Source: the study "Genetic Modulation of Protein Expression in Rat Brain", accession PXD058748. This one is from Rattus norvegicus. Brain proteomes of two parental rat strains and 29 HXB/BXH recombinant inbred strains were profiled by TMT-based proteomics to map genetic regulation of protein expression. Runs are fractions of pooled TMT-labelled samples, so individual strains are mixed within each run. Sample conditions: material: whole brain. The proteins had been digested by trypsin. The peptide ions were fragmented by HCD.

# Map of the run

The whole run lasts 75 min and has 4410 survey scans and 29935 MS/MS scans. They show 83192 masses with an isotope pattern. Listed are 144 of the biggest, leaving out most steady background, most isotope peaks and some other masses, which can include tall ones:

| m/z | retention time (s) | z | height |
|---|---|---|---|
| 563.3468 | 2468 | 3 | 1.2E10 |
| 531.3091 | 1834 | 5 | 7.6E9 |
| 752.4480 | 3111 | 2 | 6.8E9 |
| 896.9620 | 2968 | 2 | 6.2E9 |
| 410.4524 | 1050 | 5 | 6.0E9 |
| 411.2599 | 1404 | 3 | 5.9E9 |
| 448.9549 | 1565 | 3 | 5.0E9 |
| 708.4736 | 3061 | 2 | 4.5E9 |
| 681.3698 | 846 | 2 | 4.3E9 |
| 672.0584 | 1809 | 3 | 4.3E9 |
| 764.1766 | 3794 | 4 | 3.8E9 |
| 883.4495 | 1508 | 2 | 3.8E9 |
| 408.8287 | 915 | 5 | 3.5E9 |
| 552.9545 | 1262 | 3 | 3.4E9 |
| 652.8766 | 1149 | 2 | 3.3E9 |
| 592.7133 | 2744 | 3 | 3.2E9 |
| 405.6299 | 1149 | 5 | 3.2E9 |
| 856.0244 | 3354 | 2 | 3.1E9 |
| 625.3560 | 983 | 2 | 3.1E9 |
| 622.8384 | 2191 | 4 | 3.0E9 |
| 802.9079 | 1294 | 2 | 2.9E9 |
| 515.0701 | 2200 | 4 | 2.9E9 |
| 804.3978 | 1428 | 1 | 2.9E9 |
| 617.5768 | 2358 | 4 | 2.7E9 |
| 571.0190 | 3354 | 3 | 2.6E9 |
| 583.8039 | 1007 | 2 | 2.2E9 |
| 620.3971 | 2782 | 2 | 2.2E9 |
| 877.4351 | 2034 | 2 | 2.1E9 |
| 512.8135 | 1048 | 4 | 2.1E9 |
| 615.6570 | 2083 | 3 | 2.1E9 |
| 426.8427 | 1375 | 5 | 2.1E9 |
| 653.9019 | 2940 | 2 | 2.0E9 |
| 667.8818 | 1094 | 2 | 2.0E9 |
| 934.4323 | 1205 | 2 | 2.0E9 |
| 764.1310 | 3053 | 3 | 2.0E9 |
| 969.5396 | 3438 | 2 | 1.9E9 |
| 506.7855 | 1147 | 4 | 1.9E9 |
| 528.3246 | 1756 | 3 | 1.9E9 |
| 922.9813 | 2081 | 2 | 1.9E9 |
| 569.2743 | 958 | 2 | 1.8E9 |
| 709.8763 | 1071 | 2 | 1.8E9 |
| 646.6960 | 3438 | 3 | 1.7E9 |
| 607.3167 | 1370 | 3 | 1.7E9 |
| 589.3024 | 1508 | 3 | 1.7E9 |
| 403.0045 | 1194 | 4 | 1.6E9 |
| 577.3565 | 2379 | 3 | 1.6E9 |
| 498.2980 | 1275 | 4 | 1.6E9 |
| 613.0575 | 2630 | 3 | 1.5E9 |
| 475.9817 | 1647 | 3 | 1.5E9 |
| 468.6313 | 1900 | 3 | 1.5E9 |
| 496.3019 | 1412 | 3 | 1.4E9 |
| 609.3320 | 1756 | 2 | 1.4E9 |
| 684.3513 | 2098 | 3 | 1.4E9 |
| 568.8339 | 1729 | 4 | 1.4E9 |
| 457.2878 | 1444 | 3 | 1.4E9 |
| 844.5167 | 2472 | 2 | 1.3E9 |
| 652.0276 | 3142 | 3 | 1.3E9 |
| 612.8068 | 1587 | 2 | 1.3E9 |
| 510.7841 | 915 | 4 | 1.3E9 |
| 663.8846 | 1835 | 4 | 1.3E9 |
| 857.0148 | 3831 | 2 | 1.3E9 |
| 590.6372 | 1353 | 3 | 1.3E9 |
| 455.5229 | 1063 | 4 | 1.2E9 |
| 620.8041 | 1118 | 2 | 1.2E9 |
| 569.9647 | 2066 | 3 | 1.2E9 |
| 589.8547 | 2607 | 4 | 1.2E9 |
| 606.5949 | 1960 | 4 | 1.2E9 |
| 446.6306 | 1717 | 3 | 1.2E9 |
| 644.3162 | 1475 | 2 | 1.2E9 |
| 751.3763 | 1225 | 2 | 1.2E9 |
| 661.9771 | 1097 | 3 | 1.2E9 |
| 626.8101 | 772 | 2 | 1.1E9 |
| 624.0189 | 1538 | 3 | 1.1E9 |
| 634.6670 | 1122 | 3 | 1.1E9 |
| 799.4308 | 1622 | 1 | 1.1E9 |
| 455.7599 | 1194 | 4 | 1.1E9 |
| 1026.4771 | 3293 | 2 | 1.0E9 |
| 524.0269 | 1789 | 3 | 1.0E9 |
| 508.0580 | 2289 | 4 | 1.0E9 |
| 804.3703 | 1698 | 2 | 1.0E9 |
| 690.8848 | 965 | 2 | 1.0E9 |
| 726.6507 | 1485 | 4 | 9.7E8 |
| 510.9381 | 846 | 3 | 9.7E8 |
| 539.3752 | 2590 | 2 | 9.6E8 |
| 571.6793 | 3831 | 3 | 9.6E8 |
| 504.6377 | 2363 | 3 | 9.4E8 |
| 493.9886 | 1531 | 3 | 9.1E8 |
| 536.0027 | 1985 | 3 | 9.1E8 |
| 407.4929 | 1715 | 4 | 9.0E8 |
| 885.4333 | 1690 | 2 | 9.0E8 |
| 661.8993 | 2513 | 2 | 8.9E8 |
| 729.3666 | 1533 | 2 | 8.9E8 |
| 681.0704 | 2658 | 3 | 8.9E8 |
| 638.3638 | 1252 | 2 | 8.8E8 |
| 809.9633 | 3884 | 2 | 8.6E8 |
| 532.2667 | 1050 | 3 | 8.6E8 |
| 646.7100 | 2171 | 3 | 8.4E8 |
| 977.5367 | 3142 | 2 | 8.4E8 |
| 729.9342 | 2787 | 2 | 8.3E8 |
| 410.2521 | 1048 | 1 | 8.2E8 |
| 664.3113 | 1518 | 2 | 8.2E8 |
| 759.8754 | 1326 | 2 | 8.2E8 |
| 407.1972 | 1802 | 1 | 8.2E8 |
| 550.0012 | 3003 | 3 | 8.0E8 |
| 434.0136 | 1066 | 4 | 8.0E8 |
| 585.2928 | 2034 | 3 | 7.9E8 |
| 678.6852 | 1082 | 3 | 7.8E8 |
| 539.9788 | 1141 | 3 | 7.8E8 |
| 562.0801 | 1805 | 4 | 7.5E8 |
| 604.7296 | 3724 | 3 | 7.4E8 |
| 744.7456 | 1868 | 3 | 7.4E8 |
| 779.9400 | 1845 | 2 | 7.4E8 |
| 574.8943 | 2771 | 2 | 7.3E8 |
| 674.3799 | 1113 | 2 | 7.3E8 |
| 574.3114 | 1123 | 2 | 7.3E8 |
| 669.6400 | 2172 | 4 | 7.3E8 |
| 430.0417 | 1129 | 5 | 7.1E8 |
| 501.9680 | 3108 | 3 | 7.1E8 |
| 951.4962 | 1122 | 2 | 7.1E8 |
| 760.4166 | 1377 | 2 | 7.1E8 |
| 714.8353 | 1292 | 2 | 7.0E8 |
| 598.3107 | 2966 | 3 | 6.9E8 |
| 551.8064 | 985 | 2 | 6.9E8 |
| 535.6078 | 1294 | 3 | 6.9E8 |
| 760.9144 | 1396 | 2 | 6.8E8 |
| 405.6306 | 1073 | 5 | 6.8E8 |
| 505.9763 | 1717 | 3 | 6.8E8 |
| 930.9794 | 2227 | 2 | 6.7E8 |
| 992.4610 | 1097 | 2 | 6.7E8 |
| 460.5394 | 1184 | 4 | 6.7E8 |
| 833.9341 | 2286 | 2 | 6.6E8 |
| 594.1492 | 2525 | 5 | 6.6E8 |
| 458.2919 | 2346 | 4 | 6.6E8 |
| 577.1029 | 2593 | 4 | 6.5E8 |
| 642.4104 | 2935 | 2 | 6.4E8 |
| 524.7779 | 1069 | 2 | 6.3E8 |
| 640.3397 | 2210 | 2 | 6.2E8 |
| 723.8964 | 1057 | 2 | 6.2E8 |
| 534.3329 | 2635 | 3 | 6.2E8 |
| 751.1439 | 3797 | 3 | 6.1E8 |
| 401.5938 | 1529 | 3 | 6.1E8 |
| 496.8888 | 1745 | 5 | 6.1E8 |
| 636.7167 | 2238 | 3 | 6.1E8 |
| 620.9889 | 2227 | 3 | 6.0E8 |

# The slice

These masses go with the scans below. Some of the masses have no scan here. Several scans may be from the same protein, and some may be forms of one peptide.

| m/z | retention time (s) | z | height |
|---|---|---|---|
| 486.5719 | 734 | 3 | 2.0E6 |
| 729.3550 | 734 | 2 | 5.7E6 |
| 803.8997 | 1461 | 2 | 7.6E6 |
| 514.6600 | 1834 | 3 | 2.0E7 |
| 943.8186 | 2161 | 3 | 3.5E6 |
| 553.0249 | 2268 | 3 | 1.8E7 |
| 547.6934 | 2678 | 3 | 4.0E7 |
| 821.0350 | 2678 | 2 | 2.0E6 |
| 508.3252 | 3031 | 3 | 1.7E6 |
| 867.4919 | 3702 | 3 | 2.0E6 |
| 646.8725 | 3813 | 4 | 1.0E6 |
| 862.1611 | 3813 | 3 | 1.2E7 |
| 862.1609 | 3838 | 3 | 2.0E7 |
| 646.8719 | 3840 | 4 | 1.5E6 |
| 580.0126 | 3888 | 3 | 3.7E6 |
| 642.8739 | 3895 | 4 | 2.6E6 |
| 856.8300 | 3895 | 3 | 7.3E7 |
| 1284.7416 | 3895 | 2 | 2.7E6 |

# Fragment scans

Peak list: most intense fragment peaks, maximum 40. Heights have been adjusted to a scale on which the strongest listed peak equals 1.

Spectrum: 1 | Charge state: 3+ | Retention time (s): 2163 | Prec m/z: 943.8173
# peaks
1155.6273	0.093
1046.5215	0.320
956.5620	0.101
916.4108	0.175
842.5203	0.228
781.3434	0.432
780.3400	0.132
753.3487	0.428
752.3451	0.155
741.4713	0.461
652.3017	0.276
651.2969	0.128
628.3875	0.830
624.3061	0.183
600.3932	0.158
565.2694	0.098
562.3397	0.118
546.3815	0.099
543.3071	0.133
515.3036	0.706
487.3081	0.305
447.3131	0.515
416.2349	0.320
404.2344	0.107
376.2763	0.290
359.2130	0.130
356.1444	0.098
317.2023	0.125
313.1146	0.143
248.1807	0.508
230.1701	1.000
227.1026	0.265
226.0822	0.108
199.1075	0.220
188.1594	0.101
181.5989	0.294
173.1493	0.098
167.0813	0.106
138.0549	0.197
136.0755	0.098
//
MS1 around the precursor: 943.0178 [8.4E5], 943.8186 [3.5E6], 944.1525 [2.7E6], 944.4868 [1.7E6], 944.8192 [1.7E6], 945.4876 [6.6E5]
Candidate: [+229.1629]-EGVILTNESVASPEQPEEEDAK[+229.1629] (99%)
Source protein: tRNA (cytosine(34)-C(5))-methyltransferase (Nsun2, D4A3S8)
Fragment ions:
ion	m/z
internal PE-CO	199.1075
internal PE	227.1026
whole tag	230.1701
internal PEE	356.1444
b(1)	359.2130
y(1)	376.2763
b(2)	416.2349
y(2)	447.3131
a(3)	487.3081
b(3)	515.3036
y(3)	562.3397
a(4)	600.3932
b(4)	628.3875
b(5)	741.4713
b(6)	842.5203
b(7)	956.5620
y(7)	1046.5215

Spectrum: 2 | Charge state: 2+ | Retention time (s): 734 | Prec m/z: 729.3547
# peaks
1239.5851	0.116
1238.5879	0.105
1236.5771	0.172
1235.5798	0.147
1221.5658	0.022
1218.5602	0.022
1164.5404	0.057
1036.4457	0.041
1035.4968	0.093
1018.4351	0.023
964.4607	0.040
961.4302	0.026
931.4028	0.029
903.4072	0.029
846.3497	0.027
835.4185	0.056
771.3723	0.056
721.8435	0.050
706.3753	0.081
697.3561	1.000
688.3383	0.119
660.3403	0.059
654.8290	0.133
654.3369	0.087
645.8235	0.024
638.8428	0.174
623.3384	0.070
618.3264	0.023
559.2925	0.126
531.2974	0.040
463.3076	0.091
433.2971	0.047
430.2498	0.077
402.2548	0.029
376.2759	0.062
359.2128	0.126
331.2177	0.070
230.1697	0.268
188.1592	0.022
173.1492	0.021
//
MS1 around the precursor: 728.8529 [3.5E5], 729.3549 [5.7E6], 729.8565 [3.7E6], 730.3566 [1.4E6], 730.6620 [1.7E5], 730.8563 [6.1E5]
Candidate: [+229.1629]-EAEEM[+15.9949]C[+57.0215]SK[+229.1629] (99%)
Source protein: N(alpha)-acetyltransferase 15, NatA auxiliary subunit (Naa15, D3ZD89)
Fragment ions:
ion	m/z
whole tag	230.1697
a(1)	331.2177
b(1)	359.2128
y(1)	376.2759
a(2)	402.2548
b(2)	430.2498
y(2)	463.3076
a(3)	531.2974
b(3)	559.2925
y(3)	623.3384
a(4)	660.3403
b(4)	688.3383
parent-CH4SO²⁺	697.3561
y(4)-CH4SO	706.3753
b(5)-CH4SO	771.3723
y(5)-CH4SO	835.4185
b(6)-CH4SO	931.4028
y(6)-CH4SO	964.4607
b(7)-CH4SO	1018.4351
y(7)-CH4SO	1035.4968

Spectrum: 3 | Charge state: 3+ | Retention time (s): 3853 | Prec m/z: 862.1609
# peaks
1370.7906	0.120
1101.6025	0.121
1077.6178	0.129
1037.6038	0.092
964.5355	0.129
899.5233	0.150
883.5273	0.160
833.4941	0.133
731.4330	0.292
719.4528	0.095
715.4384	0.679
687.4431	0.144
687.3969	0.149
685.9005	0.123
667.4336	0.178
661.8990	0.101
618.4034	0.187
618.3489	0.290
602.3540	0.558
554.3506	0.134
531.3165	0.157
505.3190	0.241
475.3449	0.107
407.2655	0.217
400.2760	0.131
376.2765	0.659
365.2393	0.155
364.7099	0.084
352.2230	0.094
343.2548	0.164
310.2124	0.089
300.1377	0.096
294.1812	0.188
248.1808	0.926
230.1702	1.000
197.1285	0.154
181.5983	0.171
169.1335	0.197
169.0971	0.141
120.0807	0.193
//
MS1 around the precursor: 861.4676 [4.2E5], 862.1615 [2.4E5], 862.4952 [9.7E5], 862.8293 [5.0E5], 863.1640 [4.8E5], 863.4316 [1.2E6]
Candidate: [+229.1629]-IGMAIPAM[+15.9949]AIPPVIMNTLEK[+229.1629] (99%)
Source protein: Sideroflexin-3 (Sfxn3, Q9JHY2)
Fragment ions:
ion	m/z
internal PA	169.0971
internal PV-CO	169.1335
internal PV	197.1285
whole tag	230.1702
internal PPV	294.1812
internal PVI	310.2124
b(1)	343.2548
y(1)	376.2765
b(2)	400.2760
internal IPPV	407.2655
y(2)	505.3190
b(3)	531.3165
b(4)	602.3540
y(3)	618.4034
y(10)²⁺	685.9005
a(5)	687.4431
b(5)	715.4384
y(4)	719.4528
y(5)	833.4941
b(7)	883.5273
y(6)	964.5355
b(9)-CH4SO	1037.6038
y(7)	1077.6178
b(9)	1101.6025
y(10)	1370.7906

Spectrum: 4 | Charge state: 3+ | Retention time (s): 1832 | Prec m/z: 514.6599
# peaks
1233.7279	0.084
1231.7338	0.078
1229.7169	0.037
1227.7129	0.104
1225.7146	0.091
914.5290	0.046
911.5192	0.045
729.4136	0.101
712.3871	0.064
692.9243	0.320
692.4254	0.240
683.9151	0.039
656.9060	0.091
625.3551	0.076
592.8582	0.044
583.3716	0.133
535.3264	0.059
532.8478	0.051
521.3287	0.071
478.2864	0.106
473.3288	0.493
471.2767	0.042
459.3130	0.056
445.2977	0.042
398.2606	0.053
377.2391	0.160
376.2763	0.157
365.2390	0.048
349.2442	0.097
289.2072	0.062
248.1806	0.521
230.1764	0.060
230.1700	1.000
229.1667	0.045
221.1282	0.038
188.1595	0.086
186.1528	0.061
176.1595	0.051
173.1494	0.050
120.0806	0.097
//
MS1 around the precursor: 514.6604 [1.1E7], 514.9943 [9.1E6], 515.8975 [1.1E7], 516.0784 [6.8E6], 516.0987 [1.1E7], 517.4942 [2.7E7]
Candidate: [+229.1629]-FTFSK[+229.1629]PK[+229.1629] (99%)
Source protein: AHNAK nucleoprotein (Ahnak, A0ABK0LFP9)
Fragment ions:
ion	m/z
F immonium	120.0806
whole tag	230.1700
a(1)	349.2442
y(1)	376.2763
b(1)	377.2391
y(4)²⁺	459.3130
y(2)	473.3288
b(2)	478.2864
y(5)²⁺	532.8478
b(5)²⁺	535.3264
y(6)²⁺	583.3716
b(3)	625.3551
b(4)	712.3871

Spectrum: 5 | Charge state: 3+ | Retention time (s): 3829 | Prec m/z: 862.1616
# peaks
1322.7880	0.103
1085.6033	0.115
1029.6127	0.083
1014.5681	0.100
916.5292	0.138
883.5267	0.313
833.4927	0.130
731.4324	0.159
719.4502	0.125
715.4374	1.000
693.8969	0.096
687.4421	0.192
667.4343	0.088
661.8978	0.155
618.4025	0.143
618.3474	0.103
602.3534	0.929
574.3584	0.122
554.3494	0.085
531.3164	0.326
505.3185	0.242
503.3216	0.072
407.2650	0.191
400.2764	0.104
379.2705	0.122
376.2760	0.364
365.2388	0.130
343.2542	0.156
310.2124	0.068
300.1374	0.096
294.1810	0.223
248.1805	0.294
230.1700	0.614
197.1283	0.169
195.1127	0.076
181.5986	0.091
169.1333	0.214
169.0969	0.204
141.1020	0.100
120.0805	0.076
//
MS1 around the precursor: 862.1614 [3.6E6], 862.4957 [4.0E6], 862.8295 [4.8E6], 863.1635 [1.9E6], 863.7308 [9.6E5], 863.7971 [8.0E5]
The same precursor as scan 3 and at about the same time. A modification may sit on another residue here, which would move the fragments between the two sites. Shared peaks include that scan's b(4), b(5), b(7), y(1), y(2), y(3), y(4) and y(5).
Candidate: [+229.1629]-IGMAIPAMAIPPVIM[+15.9949]NTLEK[+229.1629] (99%)
Source protein: Sideroflexin-3 (Sfxn3, Q9JHY2)
Fragment ions:
ion	m/z
internal PA-CO	141.1020
internal PA	169.0969
internal PV-CO	169.1333
internal PP	195.1127
internal PV	197.1283
whole tag	230.1700
internal PPV	294.1810
internal PAM	300.1374
internal PVI	310.2124
b(1)	343.2542
y(1)	376.2760
b(2)	400.2764
internal IPPV	407.2650
a(3)	503.3216
y(2)	505.3185
b(3)	531.3164
a(4)	574.3584
b(4)	602.3534
y(3)	618.4025
y(10)-CH4SO²⁺	661.8978
a(5)	687.4421
y(10)²⁺	693.8969
b(5)	715.4374
y(4)	719.4502
y(5)	833.4927
b(7)	883.5267
y(6)-CH4SO	916.5292
b(8)	1014.5681
y(7)-CH4SO	1029.6127
b(9)	1085.6033
y(10)-CH4SO	1322.7880

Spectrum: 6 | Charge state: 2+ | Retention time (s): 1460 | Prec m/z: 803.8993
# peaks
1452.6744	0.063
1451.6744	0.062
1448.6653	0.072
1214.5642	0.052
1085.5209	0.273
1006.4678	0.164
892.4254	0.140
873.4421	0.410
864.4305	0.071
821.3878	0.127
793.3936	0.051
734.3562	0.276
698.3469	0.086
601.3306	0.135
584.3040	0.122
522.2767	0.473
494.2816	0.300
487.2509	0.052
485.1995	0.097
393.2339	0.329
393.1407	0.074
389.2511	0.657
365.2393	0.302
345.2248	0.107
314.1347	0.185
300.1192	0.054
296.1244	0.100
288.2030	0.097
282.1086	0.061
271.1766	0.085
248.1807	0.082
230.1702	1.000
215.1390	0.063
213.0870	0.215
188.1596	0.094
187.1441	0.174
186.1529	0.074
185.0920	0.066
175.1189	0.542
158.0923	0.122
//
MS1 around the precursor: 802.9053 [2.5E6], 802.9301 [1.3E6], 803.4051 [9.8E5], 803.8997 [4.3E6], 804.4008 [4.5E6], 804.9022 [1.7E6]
Candidate: [+229.1629]-YEPDSANPDTLR (99%)
Source protein: tRNA (cytosine(34)-C(5))-methyltransferase (Nsun2, D4A3S8)
Fragment ions:
ion	m/z
y(1)-NH3	158.0923
y(1)	175.1189
internal PD-CO	185.0920
internal TL-CO	187.1441
internal PD	213.0870
internal TL	215.1390
whole tag	230.1702
y(2)-NH3	271.1766
internal PDS-H2O	282.1086
y(2)	288.2030
internal PDT-H2O	296.1244
internal PDS	300.1192
internal PDT	314.1347
a(1)	365.2393
y(3)	389.2511
b(1)	393.2339
internal PDSAN	485.1995
y(4)-NH3	487.2509
a(2)	494.2816
b(2)	522.2767
y(5)-NH3	584.3040
y(5)	601.3306
y(6)-NH3	698.3469
b(4)	734.3562
a(5)	793.3936
b(5)	821.3878
a(6)	864.4305
y(8)	873.4421
b(6)	892.4254
b(7)	1006.4678
y(10)	1085.5209
y(11)	1214.5642

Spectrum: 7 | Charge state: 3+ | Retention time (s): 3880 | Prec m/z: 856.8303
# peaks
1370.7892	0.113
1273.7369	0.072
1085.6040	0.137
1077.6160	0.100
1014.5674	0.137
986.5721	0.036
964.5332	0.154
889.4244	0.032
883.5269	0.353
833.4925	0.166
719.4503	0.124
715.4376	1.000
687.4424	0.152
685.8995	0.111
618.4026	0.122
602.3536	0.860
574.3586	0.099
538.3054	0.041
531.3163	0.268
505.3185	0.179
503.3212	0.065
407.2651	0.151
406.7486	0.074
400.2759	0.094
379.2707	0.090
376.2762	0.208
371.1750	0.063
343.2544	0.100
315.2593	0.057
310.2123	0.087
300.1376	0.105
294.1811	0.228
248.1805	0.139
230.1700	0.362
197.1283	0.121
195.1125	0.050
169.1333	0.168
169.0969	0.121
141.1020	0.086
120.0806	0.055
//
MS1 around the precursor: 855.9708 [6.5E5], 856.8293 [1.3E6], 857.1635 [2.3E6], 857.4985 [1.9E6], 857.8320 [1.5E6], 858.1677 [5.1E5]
Against scan 3, the neutral mass is about 15.99 Da lighter. Recurring here: that scan's y(2), y(3), y(4), y(5), y(6), y(7), y(10) and y(10)²⁺. Shifted by that mass: scan 3's b(9) to 1085.6040.
Candidate: [+229.1629]-IGMAIPAMAIPPVIMNTLEK[+229.1629] (99%)
Source protein: Sideroflexin-3 (Sfxn3, Q9JHY2)
Fragment ions:
ion	m/z
internal PA-CO	141.1020
internal PA	169.0969
internal PV-CO	169.1333
internal PP	195.1125
internal PV	197.1283
whole tag	230.1700
internal PPV	294.1811
internal PAM	300.1376
internal PVI	310.2123
a(1)	315.2593
b(1)	343.2544
internal PAMA	371.1750
y(1)	376.2762
b(2)	400.2759
internal IPPV	407.2651
a(3)	503.3212
y(2)	505.3185
b(3)	531.3163
internal PPVIM	538.3054
a(4)	574.3586
b(4)	602.3536
y(3)	618.4026
y(10)²⁺	685.8995
a(5)	687.4424
b(5)	715.4376
y(4)	719.4503
y(5)	833.4925
b(7)	883.5269
y(6)	964.5332
a(8)	986.5721
b(8)	1014.5674
y(7)	1077.6160
b(9)	1085.6040
y(9)	1273.7369
y(10)	1370.7892

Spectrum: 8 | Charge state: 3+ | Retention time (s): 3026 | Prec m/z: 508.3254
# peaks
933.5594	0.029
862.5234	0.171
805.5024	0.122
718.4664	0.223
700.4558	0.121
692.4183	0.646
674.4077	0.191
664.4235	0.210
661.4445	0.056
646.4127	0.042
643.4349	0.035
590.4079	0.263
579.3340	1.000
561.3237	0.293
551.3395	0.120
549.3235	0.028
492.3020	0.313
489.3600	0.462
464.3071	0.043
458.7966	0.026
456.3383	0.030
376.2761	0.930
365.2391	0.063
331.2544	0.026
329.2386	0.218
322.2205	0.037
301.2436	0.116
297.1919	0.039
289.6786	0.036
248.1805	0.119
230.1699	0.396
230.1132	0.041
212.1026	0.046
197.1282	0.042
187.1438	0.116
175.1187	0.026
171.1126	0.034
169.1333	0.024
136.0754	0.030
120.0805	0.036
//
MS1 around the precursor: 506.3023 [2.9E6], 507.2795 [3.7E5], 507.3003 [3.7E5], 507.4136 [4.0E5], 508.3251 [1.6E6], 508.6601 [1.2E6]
Candidate: [+229.1629]-VYSILGATLK[+229.1629] (99%)
Source protein: WD repeat-containing protein 1 (Wdr1, Q5RKI0)
Fragment ions:
ion	m/z
Y immonium	136.0754
internal LG	171.1126
internal GAT-H2O	212.1026
internal GAT	230.1132
whole tag	230.1699
a(1)	301.2436
y(4)-H2O²⁺	322.2205
b(1)	329.2386
y(1)	376.2761
a(2)	464.3071
y(2)	489.3600
b(2)	492.3020
a(3)	551.3395
b(3)-H2O	561.3237
b(3)	579.3340
y(3)	590.4079
y(4)-H2O	643.4349
y(4)	661.4445
a(4)	664.4235
b(4)-H2O	674.4077
b(4)	692.4183
y(5)-H2O	700.4558
y(5)	718.4664
b(5)	805.5024
b(6)	862.5234
b(7)	933.5594

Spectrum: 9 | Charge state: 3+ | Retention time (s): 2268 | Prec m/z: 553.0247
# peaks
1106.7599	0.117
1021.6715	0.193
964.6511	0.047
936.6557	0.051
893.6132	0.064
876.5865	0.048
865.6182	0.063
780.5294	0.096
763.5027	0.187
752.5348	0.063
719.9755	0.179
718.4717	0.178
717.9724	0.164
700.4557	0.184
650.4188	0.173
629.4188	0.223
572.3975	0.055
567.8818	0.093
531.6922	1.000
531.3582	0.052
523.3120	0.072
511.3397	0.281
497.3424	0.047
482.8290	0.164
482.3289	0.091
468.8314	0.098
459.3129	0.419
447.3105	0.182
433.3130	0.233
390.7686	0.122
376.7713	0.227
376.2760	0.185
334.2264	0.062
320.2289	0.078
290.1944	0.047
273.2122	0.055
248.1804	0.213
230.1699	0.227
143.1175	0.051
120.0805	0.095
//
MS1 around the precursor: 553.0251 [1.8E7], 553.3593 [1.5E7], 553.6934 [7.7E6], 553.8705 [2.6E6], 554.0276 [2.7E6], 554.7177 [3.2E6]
Candidate: [+229.1629]-LRPALLAGIM[+15.9949]K[+229.1629] (99%)
Source protein: Glutathione S-transferase kappa 1 (Gstk1, P24473)
Fragment ions:
ion	m/z
whole tag	230.1699
b(3)-NH3²⁺	290.1944
b(4)²⁺	334.2264
y(1)	376.2760
b(5)²⁺	390.7686
b(6)²⁺	447.3105
y(2)-CH4SO	459.3129
b(2)-NH3	482.3289
b(7)²⁺	482.8290
b(8)²⁺	511.3397
y(2)	523.3120
parent-CH4SO³⁺	531.6922
b(9)²⁺	567.8818
y(3)-CH4SO	572.3975
y(4)-CH4SO	629.4188
b(4)-NH3	650.4188
y(5)-CH4SO	700.4557
a(5)	752.5348
b(5)-NH3	763.5027
b(5)	780.5294
a(6)	865.6182
b(6)-NH3	876.5865
b(6)	893.6132
a(7)	936.6557
b(7)	964.6511
b(8)	1021.6715

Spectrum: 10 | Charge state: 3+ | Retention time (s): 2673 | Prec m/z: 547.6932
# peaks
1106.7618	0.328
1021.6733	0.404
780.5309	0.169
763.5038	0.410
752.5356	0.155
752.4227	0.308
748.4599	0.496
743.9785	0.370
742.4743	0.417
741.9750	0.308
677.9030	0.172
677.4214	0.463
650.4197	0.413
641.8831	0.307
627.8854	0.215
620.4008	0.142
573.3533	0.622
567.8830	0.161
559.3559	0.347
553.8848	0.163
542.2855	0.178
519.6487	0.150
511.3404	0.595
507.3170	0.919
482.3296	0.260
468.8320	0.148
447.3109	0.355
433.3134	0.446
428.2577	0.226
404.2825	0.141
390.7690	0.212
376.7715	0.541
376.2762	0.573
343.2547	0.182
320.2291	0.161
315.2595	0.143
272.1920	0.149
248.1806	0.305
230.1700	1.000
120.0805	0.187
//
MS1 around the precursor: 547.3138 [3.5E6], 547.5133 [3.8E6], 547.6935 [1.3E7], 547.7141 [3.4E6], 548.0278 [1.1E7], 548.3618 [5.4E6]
Relative to scan 9, this peptide measures about 15.99 Da lighter. Recurring here: that scan's b(5), b(5)²⁺, b(6)²⁺, b(8), b(8)²⁺, b(9)²⁺ and y(1). Shifted by that mass: scan 9's y(2) to 507.3170.
Candidate: [+229.1629]-LRPALLAGIMK[+229.1629] (99%)
Source protein: Glutathione S-transferase kappa 1 (Gstk1, P24473)
Fragment ions:
ion	m/z
whole tag	230.1700
a(1)	315.2595
b(1)	343.2547
y(1)	376.2762
b(5)²⁺	390.7690
b(6)²⁺	447.3109
b(2)-NH3	482.3296
y(2)	507.3170
b(8)²⁺	511.3404
b(9)²⁺	567.8830
y(3)	620.4008
b(4)-NH3	650.4197
y(4)	677.4214
y(5)	748.4599
a(5)	752.5356
b(5)-NH3	763.5038
b(5)	780.5309
b(8)	1021.6733

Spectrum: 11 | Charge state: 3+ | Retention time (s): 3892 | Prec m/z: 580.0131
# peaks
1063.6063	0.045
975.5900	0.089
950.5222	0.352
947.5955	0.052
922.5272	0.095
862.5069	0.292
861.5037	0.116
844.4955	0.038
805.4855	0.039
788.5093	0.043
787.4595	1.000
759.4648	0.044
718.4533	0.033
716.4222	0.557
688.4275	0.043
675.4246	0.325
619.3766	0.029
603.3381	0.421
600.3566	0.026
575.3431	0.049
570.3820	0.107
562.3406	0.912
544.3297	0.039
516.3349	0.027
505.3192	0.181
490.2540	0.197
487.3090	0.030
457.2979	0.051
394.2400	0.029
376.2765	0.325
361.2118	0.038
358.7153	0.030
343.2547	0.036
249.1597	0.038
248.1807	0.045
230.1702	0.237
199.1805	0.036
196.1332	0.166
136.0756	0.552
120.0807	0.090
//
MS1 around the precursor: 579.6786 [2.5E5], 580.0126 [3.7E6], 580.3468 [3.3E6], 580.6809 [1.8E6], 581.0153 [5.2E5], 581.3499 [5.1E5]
Candidate: [+229.1629]-MELLAYLLGEK[+229.1629] (99%)
Source protein: Glutathione S-transferase kappa 1 (Gstk1, P24473)
Fragment ions:
ion	m/z
Y immonium	136.0756
whole tag	230.1702
b(1)	361.2118
y(1)	376.2765
y(2)-H2O	487.3090
b(2)	490.2540
y(2)	505.3192
y(3)-H2O	544.3297
y(3)	562.3406
a(3)	575.3431
b(3)	603.3381
y(4)	675.4246
a(4)	688.4275
b(4)	716.4222
a(5)	759.4648
b(5)	787.4595
y(5)	788.5093
a(6)	922.5272
b(6)	950.5222
b(7)	1063.6063

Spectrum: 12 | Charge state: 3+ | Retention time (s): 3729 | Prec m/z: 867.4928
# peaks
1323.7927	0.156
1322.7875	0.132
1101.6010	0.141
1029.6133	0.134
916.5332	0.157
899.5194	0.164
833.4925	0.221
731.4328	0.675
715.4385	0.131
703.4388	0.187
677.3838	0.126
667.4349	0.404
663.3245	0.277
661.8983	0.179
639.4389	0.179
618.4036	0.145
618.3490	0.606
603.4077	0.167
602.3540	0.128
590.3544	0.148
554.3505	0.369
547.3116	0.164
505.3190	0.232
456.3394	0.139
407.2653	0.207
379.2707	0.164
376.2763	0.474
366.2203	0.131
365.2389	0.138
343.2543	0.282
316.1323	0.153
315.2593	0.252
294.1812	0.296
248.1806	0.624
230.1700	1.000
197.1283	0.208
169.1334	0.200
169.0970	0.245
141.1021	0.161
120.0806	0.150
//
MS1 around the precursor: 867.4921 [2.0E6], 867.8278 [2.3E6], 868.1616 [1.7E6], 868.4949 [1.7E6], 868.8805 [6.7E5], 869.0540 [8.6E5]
Compared with scan 5, this peptide measures about 15.99 Da heavier. The peaks in common include that scan's b(1), y(1), y(2), y(3) and y(5). Moved by the same mass: that scan's b(3) to 547.3116, b(4) to 618.3490, b(5) to 731.4328, b(7) to 899.5194, b(9) to 1101.6010.
Candidate: [+229.1629]-IGM[+15.9949]AIPAMAIPPVIM[+15.9949]NTLEK[+229.1629] (95%)
Source protein: Sideroflexin-3 (Sfxn3, Q9JHY2)
Fragment ions:
ion	m/z
whole tag	230.1700
internal PPV	294.1812
a(1)	315.2593
b(1)	343.2543
y(1)	376.2763
internal IPPV	407.2653
y(2)	505.3190
b(3)	547.3116
b(4)-CH4SO	554.3505
a(4)	590.3544
b(4)	618.3490
y(3)	618.4036
b(5)-CH4SO	667.4349
a(5)	703.4388
b(5)	731.4328
y(5)	833.4925
b(7)	899.5194
y(6)-CH4SO	916.5332
y(7)-CH4SO	1029.6133
b(9)	1101.6010
y(10)-CH4SO	1322.7875
y(10)-CH4SO isotope	1323.7927

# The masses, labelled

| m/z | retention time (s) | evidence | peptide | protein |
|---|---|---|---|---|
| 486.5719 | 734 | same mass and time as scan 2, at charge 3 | [+229.1629]-EAEEM[+15.9949]C[+57.0215]SK[+229.1629] | Naa15 |
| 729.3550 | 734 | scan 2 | [+229.1629]-EAEEM[+15.9949]C[+57.0215]SK[+229.1629] | Naa15 |
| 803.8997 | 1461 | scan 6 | [+229.1629]-YEPDSANPDTLR | Nsun2 |
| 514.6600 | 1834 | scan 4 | [+229.1629]-FTFSK[+229.1629]PK[+229.1629] | Ahnak |
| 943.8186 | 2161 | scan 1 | [+229.1629]-EGVILTNESVASPEQPEEEDAK[+229.1629] | Nsun2 |
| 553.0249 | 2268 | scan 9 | [+229.1629]-LRPALLAGIM[+15.9949]K[+229.1629] | Gstk1 |
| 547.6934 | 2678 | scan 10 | [+229.1629]-LRPALLAGIMK[+229.1629] | Gstk1 |
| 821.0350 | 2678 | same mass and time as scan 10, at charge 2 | [+229.1629]-LRPALLAGIMK[+229.1629] | Gstk1 |
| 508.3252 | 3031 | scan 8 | [+229.1629]-VYSILGATLK[+229.1629] | Wdr1 |
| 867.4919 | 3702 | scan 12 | [+229.1629]-IGM[+15.9949]AIPAMAIPPVIM[+15.9949]NTLEK[+229.1629] | Sfxn3 |
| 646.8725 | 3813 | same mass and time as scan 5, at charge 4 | [+229.1629]-IGMAIPAMAIPPVIM[+15.9949]NTLEK[+229.1629] | Sfxn3 |
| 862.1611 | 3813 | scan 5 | [+229.1629]-IGMAIPAMAIPPVIM[+15.9949]NTLEK[+229.1629] | Sfxn3 |
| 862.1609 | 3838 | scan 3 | [+229.1629]-IGMAIPAM[+15.9949]AIPPVIMNTLEK[+229.1629] | Sfxn3 |
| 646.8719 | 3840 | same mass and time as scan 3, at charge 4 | [+229.1629]-IGMAIPAM[+15.9949]AIPPVIMNTLEK[+229.1629] | Sfxn3 |
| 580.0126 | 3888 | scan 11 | [+229.1629]-MELLAYLLGEK[+229.1629] | Gstk1 |
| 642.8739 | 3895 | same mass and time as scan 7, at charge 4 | [+229.1629]-IGMAIPAMAIPPVIMNTLEK[+229.1629] | Sfxn3 |
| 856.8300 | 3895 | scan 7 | [+229.1629]-IGMAIPAMAIPPVIMNTLEK[+229.1629] | Sfxn3 |
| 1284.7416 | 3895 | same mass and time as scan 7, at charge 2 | [+229.1629]-IGMAIPAMAIPPVIMNTLEK[+229.1629] | Sfxn3 |

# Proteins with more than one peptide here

- Scans 1 and 6: 2 peptides of tRNA (cytosine(34)-C(5))-methyltransferase (Nsun2, D4A3S8). These scans cover residues 685-696 and 737-758 of its 782 residues.
- Scans 9, 10 and 11: 2 peptides of Glutathione S-transferase kappa 1 (Gstk1, P24473). These scans cover residues 39-49 and 203-213 of its 226 residues.